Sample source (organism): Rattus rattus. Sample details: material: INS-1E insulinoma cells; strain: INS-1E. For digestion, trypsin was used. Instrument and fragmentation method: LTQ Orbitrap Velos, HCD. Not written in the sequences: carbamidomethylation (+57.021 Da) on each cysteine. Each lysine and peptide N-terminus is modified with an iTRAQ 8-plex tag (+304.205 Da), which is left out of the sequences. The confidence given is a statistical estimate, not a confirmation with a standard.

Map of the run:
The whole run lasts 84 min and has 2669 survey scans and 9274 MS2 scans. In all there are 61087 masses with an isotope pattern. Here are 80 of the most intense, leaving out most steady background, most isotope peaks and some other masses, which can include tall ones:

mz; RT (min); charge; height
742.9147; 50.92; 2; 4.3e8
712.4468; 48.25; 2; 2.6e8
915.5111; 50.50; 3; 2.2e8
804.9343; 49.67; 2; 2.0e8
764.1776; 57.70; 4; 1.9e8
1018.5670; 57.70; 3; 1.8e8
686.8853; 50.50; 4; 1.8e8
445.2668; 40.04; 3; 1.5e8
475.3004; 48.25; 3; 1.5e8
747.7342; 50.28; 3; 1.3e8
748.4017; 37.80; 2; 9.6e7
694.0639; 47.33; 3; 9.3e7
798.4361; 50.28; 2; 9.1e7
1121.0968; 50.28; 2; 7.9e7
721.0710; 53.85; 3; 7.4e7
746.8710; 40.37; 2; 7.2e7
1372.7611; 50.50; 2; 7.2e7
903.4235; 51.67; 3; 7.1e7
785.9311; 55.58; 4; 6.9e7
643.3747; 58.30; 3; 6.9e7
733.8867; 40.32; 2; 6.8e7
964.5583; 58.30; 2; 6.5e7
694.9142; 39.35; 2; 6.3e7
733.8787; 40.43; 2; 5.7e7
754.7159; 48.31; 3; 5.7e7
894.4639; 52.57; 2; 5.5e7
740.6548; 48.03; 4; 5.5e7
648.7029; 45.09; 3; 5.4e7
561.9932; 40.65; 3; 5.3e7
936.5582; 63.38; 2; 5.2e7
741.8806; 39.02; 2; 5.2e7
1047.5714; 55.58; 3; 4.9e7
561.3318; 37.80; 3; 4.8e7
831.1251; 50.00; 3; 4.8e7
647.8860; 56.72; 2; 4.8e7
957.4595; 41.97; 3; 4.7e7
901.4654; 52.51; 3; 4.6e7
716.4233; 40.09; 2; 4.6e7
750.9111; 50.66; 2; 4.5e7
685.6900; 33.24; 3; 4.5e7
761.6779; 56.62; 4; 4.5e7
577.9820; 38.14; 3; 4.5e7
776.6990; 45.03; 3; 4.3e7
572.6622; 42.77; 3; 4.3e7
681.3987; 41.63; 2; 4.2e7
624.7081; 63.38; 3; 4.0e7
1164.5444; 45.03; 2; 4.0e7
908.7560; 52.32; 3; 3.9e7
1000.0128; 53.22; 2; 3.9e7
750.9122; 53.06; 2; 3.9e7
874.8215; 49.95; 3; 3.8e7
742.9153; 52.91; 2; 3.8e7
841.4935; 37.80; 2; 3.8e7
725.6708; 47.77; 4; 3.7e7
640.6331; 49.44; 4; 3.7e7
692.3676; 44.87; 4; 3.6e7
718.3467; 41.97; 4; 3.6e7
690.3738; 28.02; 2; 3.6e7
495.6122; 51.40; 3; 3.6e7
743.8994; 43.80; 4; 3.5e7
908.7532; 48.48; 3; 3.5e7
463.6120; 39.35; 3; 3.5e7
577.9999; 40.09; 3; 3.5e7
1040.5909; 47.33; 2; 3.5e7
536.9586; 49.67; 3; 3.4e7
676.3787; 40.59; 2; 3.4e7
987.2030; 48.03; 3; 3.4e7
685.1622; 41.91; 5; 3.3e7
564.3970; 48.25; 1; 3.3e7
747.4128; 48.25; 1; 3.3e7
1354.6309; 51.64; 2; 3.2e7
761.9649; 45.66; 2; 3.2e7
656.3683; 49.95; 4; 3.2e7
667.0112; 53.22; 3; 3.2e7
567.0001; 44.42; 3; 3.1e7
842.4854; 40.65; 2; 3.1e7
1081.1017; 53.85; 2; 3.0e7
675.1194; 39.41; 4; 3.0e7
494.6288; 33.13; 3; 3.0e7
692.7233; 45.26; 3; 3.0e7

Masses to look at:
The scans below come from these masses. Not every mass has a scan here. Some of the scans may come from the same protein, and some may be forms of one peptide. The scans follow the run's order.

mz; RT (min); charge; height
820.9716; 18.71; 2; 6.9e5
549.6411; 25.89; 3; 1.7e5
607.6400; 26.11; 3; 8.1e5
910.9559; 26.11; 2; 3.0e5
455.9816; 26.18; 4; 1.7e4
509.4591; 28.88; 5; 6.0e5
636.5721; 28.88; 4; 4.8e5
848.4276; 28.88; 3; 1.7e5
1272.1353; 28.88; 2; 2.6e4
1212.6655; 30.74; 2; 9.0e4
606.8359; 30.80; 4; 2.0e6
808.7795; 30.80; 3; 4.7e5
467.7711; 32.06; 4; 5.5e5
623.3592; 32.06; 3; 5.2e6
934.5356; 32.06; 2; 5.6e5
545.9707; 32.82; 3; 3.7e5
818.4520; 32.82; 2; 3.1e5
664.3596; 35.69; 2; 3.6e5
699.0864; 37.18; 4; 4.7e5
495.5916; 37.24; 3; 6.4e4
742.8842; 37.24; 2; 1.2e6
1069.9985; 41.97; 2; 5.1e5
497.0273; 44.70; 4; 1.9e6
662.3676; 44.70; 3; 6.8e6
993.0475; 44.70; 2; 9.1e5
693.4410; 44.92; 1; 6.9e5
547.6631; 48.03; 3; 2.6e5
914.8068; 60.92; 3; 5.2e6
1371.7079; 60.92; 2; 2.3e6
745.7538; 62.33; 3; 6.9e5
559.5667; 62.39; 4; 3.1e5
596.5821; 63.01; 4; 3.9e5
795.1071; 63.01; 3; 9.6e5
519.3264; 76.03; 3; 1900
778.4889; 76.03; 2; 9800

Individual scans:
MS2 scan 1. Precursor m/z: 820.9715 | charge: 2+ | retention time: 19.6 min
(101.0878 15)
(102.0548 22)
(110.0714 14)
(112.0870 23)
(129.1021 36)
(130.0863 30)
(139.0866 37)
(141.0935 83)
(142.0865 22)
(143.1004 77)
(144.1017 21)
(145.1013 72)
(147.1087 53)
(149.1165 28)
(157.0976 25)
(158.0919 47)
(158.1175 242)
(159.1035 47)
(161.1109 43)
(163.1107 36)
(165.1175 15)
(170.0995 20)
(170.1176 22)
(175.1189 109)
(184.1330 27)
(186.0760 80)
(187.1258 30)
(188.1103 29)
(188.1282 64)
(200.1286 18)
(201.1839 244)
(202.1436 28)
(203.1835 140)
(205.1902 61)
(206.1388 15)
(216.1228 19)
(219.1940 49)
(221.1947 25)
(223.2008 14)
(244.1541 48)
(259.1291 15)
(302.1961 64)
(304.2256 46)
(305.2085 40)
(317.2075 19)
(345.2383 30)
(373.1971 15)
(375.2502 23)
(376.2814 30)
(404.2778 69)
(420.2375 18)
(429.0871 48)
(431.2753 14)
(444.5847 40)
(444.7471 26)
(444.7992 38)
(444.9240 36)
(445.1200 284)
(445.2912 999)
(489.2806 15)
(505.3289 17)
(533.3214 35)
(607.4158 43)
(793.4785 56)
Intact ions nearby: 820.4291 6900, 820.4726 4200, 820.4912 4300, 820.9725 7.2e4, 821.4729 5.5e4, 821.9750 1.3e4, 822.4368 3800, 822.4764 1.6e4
Best match: unknown

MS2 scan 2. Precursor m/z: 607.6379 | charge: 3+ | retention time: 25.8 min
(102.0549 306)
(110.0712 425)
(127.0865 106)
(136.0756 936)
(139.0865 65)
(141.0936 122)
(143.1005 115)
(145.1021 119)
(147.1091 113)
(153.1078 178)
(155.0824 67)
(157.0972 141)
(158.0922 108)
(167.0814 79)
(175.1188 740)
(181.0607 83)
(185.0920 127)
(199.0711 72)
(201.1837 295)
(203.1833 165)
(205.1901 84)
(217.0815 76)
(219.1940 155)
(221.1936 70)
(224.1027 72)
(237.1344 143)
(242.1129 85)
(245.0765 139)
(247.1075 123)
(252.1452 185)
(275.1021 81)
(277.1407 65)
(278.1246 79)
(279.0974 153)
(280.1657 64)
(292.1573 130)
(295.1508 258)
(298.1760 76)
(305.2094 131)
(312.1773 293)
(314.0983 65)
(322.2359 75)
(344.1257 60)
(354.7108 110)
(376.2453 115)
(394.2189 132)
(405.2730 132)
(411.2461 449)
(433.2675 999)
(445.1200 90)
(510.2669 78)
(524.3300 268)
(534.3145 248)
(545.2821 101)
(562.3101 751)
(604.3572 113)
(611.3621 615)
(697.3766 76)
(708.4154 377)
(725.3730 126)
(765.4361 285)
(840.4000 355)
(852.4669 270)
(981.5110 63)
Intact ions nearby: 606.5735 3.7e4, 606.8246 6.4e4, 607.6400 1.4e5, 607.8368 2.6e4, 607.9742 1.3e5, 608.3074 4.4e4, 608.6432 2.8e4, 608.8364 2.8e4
Best match: QEYDESGPSIVHR (confidence 99%)
Source protein: Actin, cytoplasmic 2 (Actg1, P63259, Rattus norvegicus) (or a close relative)
Fragment ions: 433.2675 = b1, 136.0756 = immonium Y, 562.3101 = b2, 175.1188 = y1, 611.3621 = y5, 411.2461 = y3, 110.0712 = immonium H, 708.4154 = y6, 840.4000 = b4, 102.0549 = immonium E, 312.1773 = y2, 765.4361 = y7, 852.4669 = y8, 524.3300 = y4, 295.1508 = y2-NH3, 534.3145 = a2, 279.0974 = YD internal, 237.1344 = VH internal, 157.0972 = PS-CO internal, 245.0765 = DE internal, 394.2189 = y3-NH3, 405.2730 = a1, 305.2094 = whole tag, 185.0920 = PS internal, 725.3730 = b3, 354.7108 = y6(2+), 158.0922 = y1-NH3, 127.0865 = GP-CO internal, 545.2821 = b2-NH3, 242.1129 = SGP internal, 167.0814 = PS-H2O internal, 697.3766 = a3, 217.0815 = ES internal, 298.1760 = PSI internal, 224.1027 = SGP-H2O internal, 199.0711 = ES-H2O internal, 155.0824 = GP internal, 280.1657 = PSI-H2O internal, 981.5110 = y9

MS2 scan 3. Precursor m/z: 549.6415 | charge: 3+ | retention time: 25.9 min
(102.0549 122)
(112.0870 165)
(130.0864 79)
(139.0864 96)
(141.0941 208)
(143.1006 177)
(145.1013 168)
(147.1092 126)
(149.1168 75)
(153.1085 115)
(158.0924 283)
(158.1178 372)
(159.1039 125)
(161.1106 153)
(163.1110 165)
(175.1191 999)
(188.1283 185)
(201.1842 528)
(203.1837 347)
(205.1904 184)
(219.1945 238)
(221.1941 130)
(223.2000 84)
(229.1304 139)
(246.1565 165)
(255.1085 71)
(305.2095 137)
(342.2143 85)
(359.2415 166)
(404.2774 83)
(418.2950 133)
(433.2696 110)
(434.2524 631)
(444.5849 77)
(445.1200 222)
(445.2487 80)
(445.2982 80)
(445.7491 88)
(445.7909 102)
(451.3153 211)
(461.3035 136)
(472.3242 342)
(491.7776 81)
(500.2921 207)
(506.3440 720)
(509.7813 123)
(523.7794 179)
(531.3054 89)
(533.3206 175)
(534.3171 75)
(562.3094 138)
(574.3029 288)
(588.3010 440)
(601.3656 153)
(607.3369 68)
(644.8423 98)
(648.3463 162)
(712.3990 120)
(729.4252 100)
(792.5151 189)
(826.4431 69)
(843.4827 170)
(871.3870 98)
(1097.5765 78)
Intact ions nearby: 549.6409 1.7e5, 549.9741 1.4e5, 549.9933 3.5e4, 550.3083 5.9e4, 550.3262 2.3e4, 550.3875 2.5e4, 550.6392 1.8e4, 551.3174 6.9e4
Best match: EVDRNQELLAR (confidence 99%)
Source protein: Mitotic arrest deficient 1 like 1 (Mad1l1, A0A8I6A596, Rattus norvegicus)
Fragment ions: 175.1191 = y1, 434.2524 = b1, 588.3010 = b7(2+), 472.3242 = y4, 158.0924 = y1-NH3, 500.2921 = y8(2+), 523.7794 = b6(2+), 533.3206 = b2, 359.2415 = y3, 246.1565 = y2, 112.0870 = immonium R-NH3, 648.3463 = b3, 601.3656 = y5, 229.1304 = y2-NH3, 305.2095 = whole tag, 102.0549 = immonium E, 712.3990 = y6-NH3, 729.4252 = y6, 644.8423 = b8(2+), 342.2143 = y3-NH3, 491.7776 = y8-NH3(2+), 1097.5765 = y9-NH3, 534.3171 = b2 13C, 826.4431 = y7-NH3, 607.3369 = y10(2+)

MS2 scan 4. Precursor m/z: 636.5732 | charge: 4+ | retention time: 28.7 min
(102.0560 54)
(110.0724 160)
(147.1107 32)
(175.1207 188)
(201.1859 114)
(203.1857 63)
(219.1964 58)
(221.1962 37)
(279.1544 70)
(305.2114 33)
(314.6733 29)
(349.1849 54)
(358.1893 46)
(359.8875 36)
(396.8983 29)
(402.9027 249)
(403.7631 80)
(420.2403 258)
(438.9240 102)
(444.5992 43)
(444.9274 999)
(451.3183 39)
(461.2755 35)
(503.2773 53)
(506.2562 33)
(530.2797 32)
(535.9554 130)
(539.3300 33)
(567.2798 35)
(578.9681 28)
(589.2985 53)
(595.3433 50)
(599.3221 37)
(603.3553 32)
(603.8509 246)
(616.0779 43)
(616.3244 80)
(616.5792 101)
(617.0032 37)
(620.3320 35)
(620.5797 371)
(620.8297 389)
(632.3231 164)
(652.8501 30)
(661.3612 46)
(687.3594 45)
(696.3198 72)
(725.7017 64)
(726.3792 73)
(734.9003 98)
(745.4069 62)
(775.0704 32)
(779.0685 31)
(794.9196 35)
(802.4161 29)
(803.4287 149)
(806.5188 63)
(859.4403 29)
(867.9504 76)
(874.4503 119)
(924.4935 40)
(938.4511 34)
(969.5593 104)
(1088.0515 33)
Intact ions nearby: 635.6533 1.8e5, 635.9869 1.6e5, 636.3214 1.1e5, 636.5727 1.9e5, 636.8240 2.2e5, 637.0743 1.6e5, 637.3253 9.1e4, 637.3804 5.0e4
Best match: DM(ox)ELEHFDERDKAQR (confidence 99%)
Source protein: Serine/threonine-protein kinase DCLK1 (Dclk1, A0A8I5ZWQ8, Rattus norvegicus)
Fragment ions: 620.8297 = parent-CH4SO(4+) 13C, 620.5797 = parent-CH4SO(4+), 420.2403 = b1, 402.9027 = y7(3+), 603.8509 = y7(2+), 175.1207 = y1, 632.3231 = parent-NH3(4+), 110.0724 = immonium H, 803.4287 = y10(2+), 535.9554 = y10(3+), 874.4503 = b5-CH4SO, 734.9003 = y9(2+), 403.7631 = y4(2+), 867.9504 = y11(2+), 726.3792 = y9-NH3(2+), 696.3198 = b3, 806.5188 = y4, 745.4069 = b4-CH4SO, 102.0560 = immonium E, 503.2773 = b2-CH4SO, 595.3433 = y7-NH3(2+), 661.3612 = y8(2+), 924.4935 = y12(2+), 359.8875 = y6(3+), 794.9196 = y10-NH3(2+), 461.2755 = y5(2+), 567.2798 = b2, 938.4511 = b5, 305.2114 = whole tag, 539.3300 = y6(2+), 652.8501 = y8-NH3(2+), 859.4403 = y11-NH3(2+), 578.9681 = y11(3+)

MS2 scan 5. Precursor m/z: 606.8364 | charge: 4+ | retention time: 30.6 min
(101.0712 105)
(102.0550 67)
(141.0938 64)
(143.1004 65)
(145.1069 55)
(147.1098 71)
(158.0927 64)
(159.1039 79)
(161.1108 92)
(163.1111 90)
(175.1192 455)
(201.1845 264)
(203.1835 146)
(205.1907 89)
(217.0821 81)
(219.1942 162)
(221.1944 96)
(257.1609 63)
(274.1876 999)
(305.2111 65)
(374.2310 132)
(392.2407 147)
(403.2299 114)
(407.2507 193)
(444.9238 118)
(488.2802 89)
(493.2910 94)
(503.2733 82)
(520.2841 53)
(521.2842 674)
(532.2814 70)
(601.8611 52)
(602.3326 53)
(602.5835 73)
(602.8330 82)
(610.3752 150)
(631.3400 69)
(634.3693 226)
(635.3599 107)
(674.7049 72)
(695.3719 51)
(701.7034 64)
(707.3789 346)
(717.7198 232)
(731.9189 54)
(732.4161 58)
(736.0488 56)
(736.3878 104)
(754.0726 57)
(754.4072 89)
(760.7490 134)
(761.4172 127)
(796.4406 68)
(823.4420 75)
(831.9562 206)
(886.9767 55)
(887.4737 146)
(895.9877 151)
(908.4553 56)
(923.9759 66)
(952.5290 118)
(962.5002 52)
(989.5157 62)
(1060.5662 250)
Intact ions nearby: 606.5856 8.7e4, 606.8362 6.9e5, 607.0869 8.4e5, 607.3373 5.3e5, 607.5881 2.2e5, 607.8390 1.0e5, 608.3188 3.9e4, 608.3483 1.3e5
Best match: SEIQAEQDRKVEEVR (confidence 99%)
Source protein: MICOS complex subunit Mic60 (Immt, Q3KR86, Rattus norvegicus)
Fragment ions: 274.1876 = y2, 521.2842 = b2, 175.1192 = y1, 717.7198 = b13(3+), 634.3693 = b3, 831.9562 = y11(2+), 407.2507 = y7(3+), 895.9877 = y12(2+), 610.3752 = y7(2+), 392.2407 = b1, 887.4737 = y12-NH3(2+), 952.5290 = y13(2+), 403.2299 = y3, 635.3599 = y13(3+), 101.0712 = immonium Q, 493.2910 = a2, 488.2802 = y9(3+), 503.2733 = b2-H2O, 602.8330 = parent-NH3(4+) 13C, 823.4420 = y11-NH3(2+), 602.5835 = parent-NH3(4+), 674.7049 = b12(3+), 631.3400 = y5, 796.4406 = y10(2+), 102.0550 = immonium E, 305.2111 = whole tag, 158.0927 = y1-NH3, 257.1609 = y2-NH3, 732.4161 = y9(2+) 13C, 886.9767 = y12-H2O(2+), 731.9189 = y9(2+), 602.3326 = parent-H2O(4+), 601.8611 = y7-NH3(2+), 962.5002 = b6

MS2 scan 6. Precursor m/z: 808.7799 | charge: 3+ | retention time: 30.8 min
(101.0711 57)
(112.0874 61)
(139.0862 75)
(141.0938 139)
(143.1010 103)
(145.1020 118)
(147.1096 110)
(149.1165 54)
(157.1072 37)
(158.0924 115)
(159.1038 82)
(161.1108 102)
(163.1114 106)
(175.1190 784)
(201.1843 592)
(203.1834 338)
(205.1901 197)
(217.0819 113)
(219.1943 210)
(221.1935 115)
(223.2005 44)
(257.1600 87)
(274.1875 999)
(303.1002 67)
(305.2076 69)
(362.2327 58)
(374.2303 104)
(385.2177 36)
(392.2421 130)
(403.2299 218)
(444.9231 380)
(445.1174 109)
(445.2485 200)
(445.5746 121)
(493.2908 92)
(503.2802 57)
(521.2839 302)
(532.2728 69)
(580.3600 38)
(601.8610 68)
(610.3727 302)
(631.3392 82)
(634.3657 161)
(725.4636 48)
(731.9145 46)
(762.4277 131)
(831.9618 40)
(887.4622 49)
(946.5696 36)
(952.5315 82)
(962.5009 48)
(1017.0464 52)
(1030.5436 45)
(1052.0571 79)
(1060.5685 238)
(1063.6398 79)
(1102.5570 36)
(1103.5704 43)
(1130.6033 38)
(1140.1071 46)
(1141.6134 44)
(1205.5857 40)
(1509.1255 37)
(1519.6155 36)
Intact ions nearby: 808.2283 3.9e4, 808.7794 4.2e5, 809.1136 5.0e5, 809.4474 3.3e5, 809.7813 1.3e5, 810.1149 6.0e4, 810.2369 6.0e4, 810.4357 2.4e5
Same neutral mass as scan 5, at another charge and at about the same time. Shared peaks include scan 5's y1, y2, y3, y5, y7(2+), y9(2+), y11(2+) and y13(2+).
Best match: SEIQAEQDRKVEEVR (confidence 99%)
Source protein: MICOS complex subunit Mic60 (Immt, Q3KR86, Rattus norvegicus)
Fragment ions: 274.1875 = y2, 175.1190 = y1, 610.3727 = y7(2+), 521.2839 = b2, 403.2299 = y3, 634.3657 = b3, 762.4277 = b4, 392.2421 = b1, 158.0924 = y1-NH3, 493.2908 = a2, 257.1600 = y2-NH3, 631.3392 = y5, 952.5315 = y13(2+), 1063.6398 = y6, 532.2728 = y4, 305.2076 = whole tag, 601.8610 = y7-NH3(2+), 112.0874 = immonium R-NH3, 503.2802 = b2-H2O, 101.0711 = immonium Q, 1017.0464 = y14(2+), 887.4622 = y12-NH3(2+), 962.5009 = b6, 731.9145 = y9(2+), 1205.5857 = b8, 831.9618 = y11(2+), 157.1072 = y1-H2O, 385.2177 = y3-H2O

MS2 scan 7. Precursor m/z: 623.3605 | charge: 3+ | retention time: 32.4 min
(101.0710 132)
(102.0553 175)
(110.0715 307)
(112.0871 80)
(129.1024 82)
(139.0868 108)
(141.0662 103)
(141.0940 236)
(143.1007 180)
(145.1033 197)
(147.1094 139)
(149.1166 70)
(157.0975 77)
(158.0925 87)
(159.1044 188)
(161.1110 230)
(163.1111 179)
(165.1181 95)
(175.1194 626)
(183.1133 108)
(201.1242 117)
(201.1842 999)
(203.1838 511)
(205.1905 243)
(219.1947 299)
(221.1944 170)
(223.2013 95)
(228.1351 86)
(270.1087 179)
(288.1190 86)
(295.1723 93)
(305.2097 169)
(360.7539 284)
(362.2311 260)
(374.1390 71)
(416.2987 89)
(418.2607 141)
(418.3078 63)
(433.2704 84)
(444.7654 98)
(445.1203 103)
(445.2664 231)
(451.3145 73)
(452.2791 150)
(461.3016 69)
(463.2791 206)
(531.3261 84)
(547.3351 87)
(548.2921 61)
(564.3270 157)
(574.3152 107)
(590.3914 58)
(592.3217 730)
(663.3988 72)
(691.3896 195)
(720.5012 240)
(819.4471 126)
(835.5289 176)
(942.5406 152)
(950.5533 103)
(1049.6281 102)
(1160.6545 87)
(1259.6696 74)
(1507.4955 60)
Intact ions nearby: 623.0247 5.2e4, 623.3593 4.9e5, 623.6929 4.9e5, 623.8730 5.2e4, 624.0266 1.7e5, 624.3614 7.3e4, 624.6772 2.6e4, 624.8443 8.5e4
Best match: GTEVQVDDIKR (confidence 99%)
Source protein: RuvB-like helicase (Ruvbl2, A0A8I6AAZ0, Rattus norvegicus)
Fragment ions: 592.3217 = b3, 175.1194 = y1, 360.7539 = y3(2+), 362.2311 = b1, 720.5012 = y3, 445.2664 = b2-H2O, 463.2791 = b2, 691.3896 = b4, 835.5289 = y4, 102.0553 = immonium E, 305.2097 = whole tag, 564.3270 = a3, 101.0710 = immonium Q, 819.4471 = b5, 574.3152 = b3-H2O, 950.5533 = y5, 1049.6281 = y6, 158.0925 = y1-NH3, 1160.6545 = y7-NH3, 112.0871 = immonium R-NH3, 663.3988 = a4, 590.3914 = y2-NH3

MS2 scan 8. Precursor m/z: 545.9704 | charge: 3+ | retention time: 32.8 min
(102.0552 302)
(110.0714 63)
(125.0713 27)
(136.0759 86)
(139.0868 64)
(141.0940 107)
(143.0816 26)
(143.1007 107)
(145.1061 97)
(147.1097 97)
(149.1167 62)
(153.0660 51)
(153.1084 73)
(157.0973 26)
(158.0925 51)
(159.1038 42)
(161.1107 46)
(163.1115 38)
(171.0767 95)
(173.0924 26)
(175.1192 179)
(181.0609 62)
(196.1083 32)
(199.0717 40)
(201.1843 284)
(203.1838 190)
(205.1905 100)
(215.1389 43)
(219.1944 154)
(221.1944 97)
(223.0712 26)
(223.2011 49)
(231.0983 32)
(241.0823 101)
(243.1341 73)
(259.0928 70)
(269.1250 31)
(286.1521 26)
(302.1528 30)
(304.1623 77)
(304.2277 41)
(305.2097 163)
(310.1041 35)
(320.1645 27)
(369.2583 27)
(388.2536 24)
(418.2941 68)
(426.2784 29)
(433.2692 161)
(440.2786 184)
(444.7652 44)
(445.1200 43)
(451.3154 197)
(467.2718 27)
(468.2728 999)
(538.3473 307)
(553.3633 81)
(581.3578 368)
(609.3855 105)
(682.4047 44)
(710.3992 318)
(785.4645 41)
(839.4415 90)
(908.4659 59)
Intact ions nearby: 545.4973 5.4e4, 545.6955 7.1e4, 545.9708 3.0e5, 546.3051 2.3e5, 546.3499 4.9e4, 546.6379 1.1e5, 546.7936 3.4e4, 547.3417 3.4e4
Best match: YIEESTASK (confidence 99%)
Source protein: Mitochondrial proton/calcium exchanger protein (Letm1, Q5XIN6, Rattus norvegicus)
Fragment ions: 468.2728 = b1, 581.3578 = b2, 710.3992 = b3, 538.3473 = y2, 102.0552 = immonium E, 451.3154 = y1, 440.2786 = a1, 305.2097 = whole tag, 609.3855 = y3, 241.0823 = EE-H2O internal, 839.4415 = b4, 136.0759 = immonium Y, 553.3633 = a2, 243.1341 = IE internal, 259.0928 = EE internal, 908.4659 = b5-H2O, 682.4047 = a3, 215.1389 = IE-CO internal, 231.0983 = EE-CO internal, 173.0924 = TA internal

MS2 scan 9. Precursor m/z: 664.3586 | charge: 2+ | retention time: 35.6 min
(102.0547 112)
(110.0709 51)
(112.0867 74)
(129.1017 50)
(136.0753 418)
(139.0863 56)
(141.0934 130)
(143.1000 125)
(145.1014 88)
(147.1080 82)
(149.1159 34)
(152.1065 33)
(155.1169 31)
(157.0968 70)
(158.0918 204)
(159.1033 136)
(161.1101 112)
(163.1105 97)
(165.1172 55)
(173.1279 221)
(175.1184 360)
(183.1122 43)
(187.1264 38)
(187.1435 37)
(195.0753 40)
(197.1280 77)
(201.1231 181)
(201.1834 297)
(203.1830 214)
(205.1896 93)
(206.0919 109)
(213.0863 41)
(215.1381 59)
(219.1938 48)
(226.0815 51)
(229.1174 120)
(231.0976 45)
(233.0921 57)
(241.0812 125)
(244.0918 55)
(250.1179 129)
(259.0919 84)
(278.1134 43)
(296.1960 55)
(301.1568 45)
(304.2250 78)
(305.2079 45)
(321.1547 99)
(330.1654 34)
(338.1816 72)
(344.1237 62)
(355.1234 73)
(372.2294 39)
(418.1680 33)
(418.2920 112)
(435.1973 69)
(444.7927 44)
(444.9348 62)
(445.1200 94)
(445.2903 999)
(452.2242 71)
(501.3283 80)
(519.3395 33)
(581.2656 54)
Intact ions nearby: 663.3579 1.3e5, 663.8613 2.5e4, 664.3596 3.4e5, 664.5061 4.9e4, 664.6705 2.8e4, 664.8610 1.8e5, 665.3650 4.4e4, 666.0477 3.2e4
Best match: LTVEENYR (confidence 99%)
Source protein: Melanoma inhibitory activity protein 2 (Mia2, A0A8I5ZSK4, Rattus norvegicus)
Fragment ions: 136.0753 = immonium Y, 175.1184 = y1, 158.0918 = y1-NH3, 102.0547 = immonium E, 418.2920 = b1, 321.1547 = y2-NH3, 501.3283 = b2-H2O, 112.0867 = immonium R-NH3, 338.1816 = y2, 452.2242 = y3, 435.1973 = y3-NH3, 581.2656 = y4, 305.2079 = whole tag, 330.1654 = TVE internal, 519.3395 = b2

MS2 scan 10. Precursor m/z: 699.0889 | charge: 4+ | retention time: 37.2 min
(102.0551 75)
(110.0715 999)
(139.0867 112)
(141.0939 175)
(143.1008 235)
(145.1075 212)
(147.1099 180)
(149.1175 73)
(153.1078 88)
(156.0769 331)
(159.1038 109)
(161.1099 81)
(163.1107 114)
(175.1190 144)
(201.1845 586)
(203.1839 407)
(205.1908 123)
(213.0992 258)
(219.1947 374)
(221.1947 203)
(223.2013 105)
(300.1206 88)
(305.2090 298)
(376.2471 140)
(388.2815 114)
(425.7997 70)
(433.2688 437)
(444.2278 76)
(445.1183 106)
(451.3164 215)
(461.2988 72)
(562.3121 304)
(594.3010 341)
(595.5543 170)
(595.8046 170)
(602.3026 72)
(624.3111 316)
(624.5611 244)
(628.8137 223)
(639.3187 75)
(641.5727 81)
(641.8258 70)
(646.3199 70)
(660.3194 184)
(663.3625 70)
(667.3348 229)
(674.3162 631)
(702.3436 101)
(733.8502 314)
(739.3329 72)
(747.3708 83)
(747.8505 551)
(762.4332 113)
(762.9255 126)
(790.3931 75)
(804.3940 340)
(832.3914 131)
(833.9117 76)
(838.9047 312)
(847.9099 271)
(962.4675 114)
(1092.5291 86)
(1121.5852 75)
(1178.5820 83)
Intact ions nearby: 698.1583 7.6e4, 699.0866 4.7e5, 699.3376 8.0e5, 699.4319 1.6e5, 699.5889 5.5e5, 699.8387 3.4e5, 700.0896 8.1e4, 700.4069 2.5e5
Best match: not identified

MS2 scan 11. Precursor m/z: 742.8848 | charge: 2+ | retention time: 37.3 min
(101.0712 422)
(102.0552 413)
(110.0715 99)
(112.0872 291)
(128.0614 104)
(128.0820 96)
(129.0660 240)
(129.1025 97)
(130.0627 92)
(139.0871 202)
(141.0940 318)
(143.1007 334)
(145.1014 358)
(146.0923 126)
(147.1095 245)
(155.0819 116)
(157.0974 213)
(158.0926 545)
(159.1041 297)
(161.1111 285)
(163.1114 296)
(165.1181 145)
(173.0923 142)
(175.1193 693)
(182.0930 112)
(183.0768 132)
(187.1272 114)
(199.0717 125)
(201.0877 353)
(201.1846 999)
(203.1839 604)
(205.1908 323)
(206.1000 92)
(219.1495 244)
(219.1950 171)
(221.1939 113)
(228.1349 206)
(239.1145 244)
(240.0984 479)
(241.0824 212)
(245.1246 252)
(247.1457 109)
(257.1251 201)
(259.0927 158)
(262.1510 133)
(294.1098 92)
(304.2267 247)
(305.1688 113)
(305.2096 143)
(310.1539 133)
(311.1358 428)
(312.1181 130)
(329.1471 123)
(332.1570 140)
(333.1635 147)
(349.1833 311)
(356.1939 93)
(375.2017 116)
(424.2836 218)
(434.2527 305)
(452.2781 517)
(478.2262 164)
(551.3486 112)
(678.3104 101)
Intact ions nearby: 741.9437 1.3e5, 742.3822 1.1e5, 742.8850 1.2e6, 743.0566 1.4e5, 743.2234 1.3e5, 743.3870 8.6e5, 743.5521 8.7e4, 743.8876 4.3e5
Best match: FVQQAEESSR (confidence 99%)
Source protein: Peroxisomal membrane protein PEX13 (Pex13, D4A2Y9, Rattus norvegicus)
Fragment ions: 175.1193 = y1, 158.0926 = y1-NH3, 452.2781 = b1, 311.1358 = QAE-H2O internal, 101.0712 = immonium Q, 102.0552 = immonium E, 349.1833 = y3, 112.0872 = immonium R-NH3, 245.1246 = y2-NH3, 424.2836 = a1, 478.2262 = y4, 305.2096 = whole tag, 332.1570 = y3-NH3, 262.1510 = y2, 329.1471 = QAE internal, 551.3486 = b2, 678.3104 = y6, 356.1939 = VQQ internal

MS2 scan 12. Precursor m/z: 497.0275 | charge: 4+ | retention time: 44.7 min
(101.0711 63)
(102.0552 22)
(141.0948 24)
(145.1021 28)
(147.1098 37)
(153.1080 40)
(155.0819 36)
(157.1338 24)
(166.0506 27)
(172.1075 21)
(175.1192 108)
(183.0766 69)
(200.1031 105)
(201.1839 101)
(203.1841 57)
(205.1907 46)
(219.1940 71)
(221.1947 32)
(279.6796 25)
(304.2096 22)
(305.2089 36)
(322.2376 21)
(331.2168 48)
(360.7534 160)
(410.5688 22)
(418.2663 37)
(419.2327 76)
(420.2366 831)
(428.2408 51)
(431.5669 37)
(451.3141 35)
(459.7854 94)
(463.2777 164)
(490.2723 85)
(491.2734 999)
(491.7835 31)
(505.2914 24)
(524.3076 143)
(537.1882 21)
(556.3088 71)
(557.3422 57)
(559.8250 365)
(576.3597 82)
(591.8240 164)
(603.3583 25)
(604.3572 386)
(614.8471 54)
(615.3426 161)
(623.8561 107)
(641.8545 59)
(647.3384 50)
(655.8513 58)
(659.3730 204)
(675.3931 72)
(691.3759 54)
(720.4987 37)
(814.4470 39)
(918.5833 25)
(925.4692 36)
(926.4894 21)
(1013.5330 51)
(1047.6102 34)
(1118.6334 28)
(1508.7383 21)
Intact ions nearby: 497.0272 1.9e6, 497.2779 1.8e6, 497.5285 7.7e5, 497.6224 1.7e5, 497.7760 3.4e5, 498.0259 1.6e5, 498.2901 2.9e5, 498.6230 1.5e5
Best match: DAIAQAEM(ox)DLKR (confidence 99%)
Source protein: Calcium uniporter protein (Mcu, A6K3V1, Rattus norvegicus)
Fragment ions: 491.2734 = b2, 420.2366 = b1, 604.3572 = b3, 559.8250 = y7-CH4SO(2+), 659.3730 = y9-CH4SO(2+), 463.2777 = a2, 591.8240 = y7(2+), 360.7534 = y3(2+), 524.3076 = y6-CH4SO(2+), 175.1192 = y1, 623.8561 = y8-CH4SO(2+), 200.1031 = AQ internal, 459.7854 = y5-CH4SO(2+), 576.3597 = a3, 675.3931 = b4, 556.3088 = y6(2+), 101.0711 = immonium Q, 655.8513 = y8(2+), 691.3759 = y9(2+), 647.3384 = y8-NH3(2+), 418.2663 = y4(2+), 720.4987 = y3, 305.2089 = whole tag, 1047.6102 = y6-CH4SO, 491.7835 = y5(2+), 1118.6334 = y7-CH4SO, 102.0552 = immonium E, 304.2096 = y2(2+), 172.1075 = AQ-CO internal

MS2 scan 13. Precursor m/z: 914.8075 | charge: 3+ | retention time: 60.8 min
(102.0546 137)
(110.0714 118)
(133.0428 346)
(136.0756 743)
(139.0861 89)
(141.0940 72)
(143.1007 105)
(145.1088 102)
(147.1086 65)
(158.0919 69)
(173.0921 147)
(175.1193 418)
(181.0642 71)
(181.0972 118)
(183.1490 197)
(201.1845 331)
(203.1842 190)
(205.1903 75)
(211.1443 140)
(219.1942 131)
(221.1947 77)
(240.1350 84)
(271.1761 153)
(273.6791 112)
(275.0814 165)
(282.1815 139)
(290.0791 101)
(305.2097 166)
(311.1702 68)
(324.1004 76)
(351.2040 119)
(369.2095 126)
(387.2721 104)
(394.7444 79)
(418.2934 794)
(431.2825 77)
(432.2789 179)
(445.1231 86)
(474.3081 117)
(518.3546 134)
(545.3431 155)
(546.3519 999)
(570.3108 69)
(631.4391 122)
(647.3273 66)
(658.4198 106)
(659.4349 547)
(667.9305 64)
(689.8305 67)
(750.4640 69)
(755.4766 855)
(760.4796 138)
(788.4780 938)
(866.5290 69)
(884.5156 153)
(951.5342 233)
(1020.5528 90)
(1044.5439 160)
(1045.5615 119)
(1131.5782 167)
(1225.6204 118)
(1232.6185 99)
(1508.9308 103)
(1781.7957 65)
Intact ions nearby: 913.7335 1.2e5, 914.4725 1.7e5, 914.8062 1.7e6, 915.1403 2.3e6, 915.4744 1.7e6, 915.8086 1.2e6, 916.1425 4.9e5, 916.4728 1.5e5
Best match: LQLEYCNLTATSCEPLASVLR (confidence 99%)
Source protein: Ribonuclease inhibitor (Rnh1, P29315, Rattus norvegicus)
Fragment ions: 546.3519 = b2, 788.4780 = b4, 755.4766 = y7, 418.2934 = b1, 136.0756 = immonium Y, 659.4349 = b3, 175.1193 = y1, 133.0428 = immonium C(cam), 951.5342 = b5, 183.1490 = PL-CO internal, 1131.5782 = y10, 305.2097 = whole tag, 275.0814 = CN internal, 1044.5439 = y9, 545.3431 = y5, 884.5156 = y8, 271.1761 = y2-NH3, 173.0921 = TA internal, 211.1443 = PL internal, 282.1815 = PLA internal, 760.4796 = a4, 102.0546 = immonium E, 518.3546 = a2, 369.2095 = PLAS internal, 631.4391 = a3, 1045.5615 = y9 13C, 1225.6204 = b7, 474.3081 = y4, 658.4198 = y6, 387.2721 = y3, 290.0791 = CE internal, 1232.6185 = y11, 324.1004 = YC internal, 158.0919 = y1-NH3

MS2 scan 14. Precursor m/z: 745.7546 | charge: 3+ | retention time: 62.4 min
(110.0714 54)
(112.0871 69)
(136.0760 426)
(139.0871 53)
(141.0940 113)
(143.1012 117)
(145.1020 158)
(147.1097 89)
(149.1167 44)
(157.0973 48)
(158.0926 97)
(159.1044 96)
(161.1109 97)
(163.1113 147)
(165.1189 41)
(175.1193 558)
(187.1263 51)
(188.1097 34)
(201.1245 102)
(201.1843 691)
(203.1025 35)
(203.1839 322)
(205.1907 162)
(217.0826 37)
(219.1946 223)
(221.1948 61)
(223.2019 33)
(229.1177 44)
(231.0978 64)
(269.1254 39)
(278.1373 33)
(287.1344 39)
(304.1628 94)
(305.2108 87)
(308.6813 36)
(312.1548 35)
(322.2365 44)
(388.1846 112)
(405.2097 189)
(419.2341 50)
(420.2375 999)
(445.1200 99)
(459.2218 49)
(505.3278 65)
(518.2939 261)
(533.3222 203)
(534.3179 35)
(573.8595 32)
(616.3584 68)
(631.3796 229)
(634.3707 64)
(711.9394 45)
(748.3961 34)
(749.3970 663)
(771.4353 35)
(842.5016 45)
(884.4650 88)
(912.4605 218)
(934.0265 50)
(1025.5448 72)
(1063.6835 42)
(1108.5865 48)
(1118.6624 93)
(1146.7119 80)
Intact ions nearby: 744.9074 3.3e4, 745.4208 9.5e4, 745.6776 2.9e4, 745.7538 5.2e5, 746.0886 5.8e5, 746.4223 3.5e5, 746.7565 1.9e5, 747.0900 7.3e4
Best match: DLTDYLM(ox)KILTER (confidence 99%)
Source protein: Actin, cytoplasmic 2 (Actg1, P63259, Rattus norvegicus) (or a close relative)
Fragment ions: 420.2375 = b1, 749.3970 = b4, 175.1193 = y1, 136.0760 = immonium Y, 518.2939 = y4, 631.3796 = y5, 912.4605 = b5, 533.3222 = b2, 405.2097 = y3, 388.1846 = y3-NH3, 158.0926 = y1-NH3, 304.1628 = y2, 884.4650 = a5, 305.2108 = whole tag, 1146.7119 = y7-CH4SO, 1025.5448 = b6, 112.0871 = immonium R-NH3, 616.3584 = b3-H2O, 505.3278 = a2, 634.3707 = b3, 231.0978 = TE internal, 1108.5865 = b7-CH4SO, 1063.6835 = y6, 287.1344 = y2-NH3, 217.0826 = TD internal, 203.1025 = TE-CO internal, 534.3179 = b2 13C

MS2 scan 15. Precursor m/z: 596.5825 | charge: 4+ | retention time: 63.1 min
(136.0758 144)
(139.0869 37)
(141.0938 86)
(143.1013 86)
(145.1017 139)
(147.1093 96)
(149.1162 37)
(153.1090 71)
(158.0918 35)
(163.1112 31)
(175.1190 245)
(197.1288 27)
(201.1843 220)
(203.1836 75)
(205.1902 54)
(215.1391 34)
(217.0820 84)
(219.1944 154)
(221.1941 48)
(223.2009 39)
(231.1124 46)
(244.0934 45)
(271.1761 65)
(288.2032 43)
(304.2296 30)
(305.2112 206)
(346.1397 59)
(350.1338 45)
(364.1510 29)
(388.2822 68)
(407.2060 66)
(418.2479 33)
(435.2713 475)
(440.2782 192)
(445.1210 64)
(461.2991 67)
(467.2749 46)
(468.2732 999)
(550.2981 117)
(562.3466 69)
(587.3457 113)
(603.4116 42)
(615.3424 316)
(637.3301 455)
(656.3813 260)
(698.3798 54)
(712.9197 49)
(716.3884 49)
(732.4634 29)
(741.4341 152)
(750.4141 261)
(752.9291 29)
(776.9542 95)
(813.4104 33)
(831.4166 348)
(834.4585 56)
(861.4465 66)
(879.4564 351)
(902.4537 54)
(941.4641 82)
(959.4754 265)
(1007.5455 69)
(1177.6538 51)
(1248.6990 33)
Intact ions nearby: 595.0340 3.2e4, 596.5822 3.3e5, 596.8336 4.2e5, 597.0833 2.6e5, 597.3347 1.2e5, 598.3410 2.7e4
Best match: YFTDAGLKELSDFLR (confidence 99%)
Source protein: eIF5-mimic protein 1 (Bzw2, Q9WTT7, Rattus norvegicus)
Fragment ions: 468.2732 = b1, 435.2713 = y3, 637.3301 = y5, 879.4564 = y7, 831.4166 = b4, 615.3424 = b2, 959.4754 = b6, 750.4141 = y6, 656.3813 = y8(2+), 175.1190 = y1, 305.2112 = whole tag, 440.2782 = a1, 741.4341 = y10(2+), 136.0758 = immonium Y, 550.2981 = y4, 587.3457 = a2, 776.9542 = y11(2+), 217.0820 = TD internal, 941.4641 = b6-H2O, 562.3466 = KE internal, 861.4465 = y7-H2O, 271.1761 = y2-NH3, 346.1397 = FTD-H2O internal, 834.4585 = y12(2+), 698.3798 = b3-H2O, 902.4537 = b5, 716.3884 = b3, 712.9197 = y9(2+), 244.0934 = DAG internal, 350.1338 = SDF internal, 288.2032 = y2, 603.4116 = GLK internal, 158.0918 = y1-NH3, 813.4104 = b4-H2O, 418.2479 = y3-NH3, 732.4634 = GLKE internal, 752.9291 = b8(2+), 364.1510 = FTD internal

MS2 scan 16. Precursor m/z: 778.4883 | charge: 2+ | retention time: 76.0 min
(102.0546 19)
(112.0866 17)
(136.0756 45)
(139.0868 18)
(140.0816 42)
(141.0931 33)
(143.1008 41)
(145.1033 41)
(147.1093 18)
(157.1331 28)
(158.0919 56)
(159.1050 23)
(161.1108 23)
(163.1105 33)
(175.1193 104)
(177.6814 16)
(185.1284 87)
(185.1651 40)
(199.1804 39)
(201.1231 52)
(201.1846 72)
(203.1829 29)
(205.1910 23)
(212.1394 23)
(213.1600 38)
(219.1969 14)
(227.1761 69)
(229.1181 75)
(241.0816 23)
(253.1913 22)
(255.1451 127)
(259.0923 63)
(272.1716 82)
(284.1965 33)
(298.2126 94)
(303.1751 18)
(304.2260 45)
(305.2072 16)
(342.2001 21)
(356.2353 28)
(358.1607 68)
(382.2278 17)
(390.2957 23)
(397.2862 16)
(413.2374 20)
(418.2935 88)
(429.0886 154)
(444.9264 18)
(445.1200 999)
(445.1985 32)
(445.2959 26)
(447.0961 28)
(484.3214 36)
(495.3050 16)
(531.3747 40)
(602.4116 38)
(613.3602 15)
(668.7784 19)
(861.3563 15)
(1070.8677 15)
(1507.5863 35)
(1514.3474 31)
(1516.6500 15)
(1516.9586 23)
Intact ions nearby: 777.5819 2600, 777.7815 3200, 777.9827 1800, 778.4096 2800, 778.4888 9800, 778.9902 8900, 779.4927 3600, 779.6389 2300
Best match: LLALVEEVLPR (confidence 99%)
Source protein: Podocalyxin-like 2 (Podxl2, A0A8I5Y155, Rattus norvegicus)
Fragment ions: 255.1451 = y2-NH3, 175.1193 = y1, 418.2935 = b1, 272.1716 = y2, 158.0919 = y1-NH3, 531.3747 = b2, 602.4116 = b3, 484.3214 = y4, 390.2957 = a1, 102.0546 = immonium E, 112.0866 = immonium R-NH3, 305.2072 = whole tag, 613.3602 = y5

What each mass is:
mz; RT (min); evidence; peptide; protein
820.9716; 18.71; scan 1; unlabelled; -
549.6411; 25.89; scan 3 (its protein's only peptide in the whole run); EVDRNQELLAR; Mad1l1 (rests on one peptide)
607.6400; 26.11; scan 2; QEYDESGPSIVHR; Actg1 (or a close relative)
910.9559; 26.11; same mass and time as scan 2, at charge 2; QEYDESGPSIVHR; Actg1 (or a close relative)
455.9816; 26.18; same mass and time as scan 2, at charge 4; QEYDESGPSIVHR; Actg1 (or a close relative)
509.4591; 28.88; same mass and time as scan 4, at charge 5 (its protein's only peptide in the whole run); DM(ox)ELEHFDERDKAQR; Dclk1 (rests on one peptide)
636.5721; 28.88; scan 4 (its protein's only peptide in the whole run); DM(ox)ELEHFDERDKAQR; Dclk1 (rests on one peptide)
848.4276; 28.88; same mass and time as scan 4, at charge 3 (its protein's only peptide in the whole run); DM(ox)ELEHFDERDKAQR; Dclk1 (rests on one peptide)
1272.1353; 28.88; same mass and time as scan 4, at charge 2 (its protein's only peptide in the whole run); DM(ox)ELEHFDERDKAQR; Dclk1 (rests on one peptide)
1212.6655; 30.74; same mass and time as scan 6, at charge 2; SEIQAEQDRKVEEVR; Immt
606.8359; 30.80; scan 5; SEIQAEQDRKVEEVR; Immt
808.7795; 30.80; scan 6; SEIQAEQDRKVEEVR; Immt
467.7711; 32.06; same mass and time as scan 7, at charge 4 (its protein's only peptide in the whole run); GTEVQVDDIKR; Ruvbl2 (rests on one peptide)
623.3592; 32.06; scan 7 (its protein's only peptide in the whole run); GTEVQVDDIKR; Ruvbl2 (rests on one peptide)
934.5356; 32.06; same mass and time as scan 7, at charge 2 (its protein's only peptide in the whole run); GTEVQVDDIKR; Ruvbl2 (rests on one peptide)
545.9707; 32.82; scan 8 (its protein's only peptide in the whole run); YIEESTASK; Letm1 (rests on one peptide)
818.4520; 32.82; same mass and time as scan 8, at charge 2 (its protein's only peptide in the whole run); YIEESTASK; Letm1 (rests on one peptide)
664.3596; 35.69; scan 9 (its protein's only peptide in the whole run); LTVEENYR; Mia2 (rests on one peptide)
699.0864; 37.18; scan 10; unlabelled; -
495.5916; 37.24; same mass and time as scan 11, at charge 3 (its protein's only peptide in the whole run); FVQQAEESSR; Pex13 (rests on one peptide)
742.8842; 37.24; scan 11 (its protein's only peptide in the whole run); FVQQAEESSR; Pex13 (rests on one peptide)
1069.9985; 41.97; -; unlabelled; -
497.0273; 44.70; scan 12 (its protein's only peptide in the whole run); DAIAQAEM(ox)DLKR; Mcu (rests on one peptide)
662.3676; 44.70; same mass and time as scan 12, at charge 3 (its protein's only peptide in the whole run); DAIAQAEM(ox)DLKR; Mcu (rests on one peptide)
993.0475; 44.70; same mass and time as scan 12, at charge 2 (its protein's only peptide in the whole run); DAIAQAEM(ox)DLKR; Mcu (rests on one peptide)
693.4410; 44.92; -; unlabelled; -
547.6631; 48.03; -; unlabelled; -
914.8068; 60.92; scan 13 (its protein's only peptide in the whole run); LQLEYCNLTATSCEPLASVLR; Rnh1 (rests on one peptide)
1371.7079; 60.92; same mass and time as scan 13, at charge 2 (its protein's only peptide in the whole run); LQLEYCNLTATSCEPLASVLR; Rnh1 (rests on one peptide)
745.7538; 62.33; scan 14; DLTDYLM(ox)KILTER; Actg1 (or a close relative)
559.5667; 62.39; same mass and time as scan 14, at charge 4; DLTDYLM(ox)KILTER; Actg1 (or a close relative)
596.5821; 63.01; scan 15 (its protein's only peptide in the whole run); YFTDAGLKELSDFLR; Bzw2 (rests on one peptide)
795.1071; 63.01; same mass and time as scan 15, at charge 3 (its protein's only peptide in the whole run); YFTDAGLKELSDFLR; Bzw2 (rests on one peptide)
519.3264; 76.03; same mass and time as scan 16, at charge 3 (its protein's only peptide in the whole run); LLALVEEVLPR; Podxl2 (rests on one peptide)
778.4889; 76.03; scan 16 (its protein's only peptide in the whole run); LLALVEEVLPR; Podxl2 (rests on one peptide)

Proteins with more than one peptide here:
- Scans 2 and 14: 2 peptides of Actin, cytoplasmic 2 (Actg1, P63259, Rattus norvegicus). These scans cover residues 184-196 and 360-372 of its 375 residues. Each could also come from a close relative.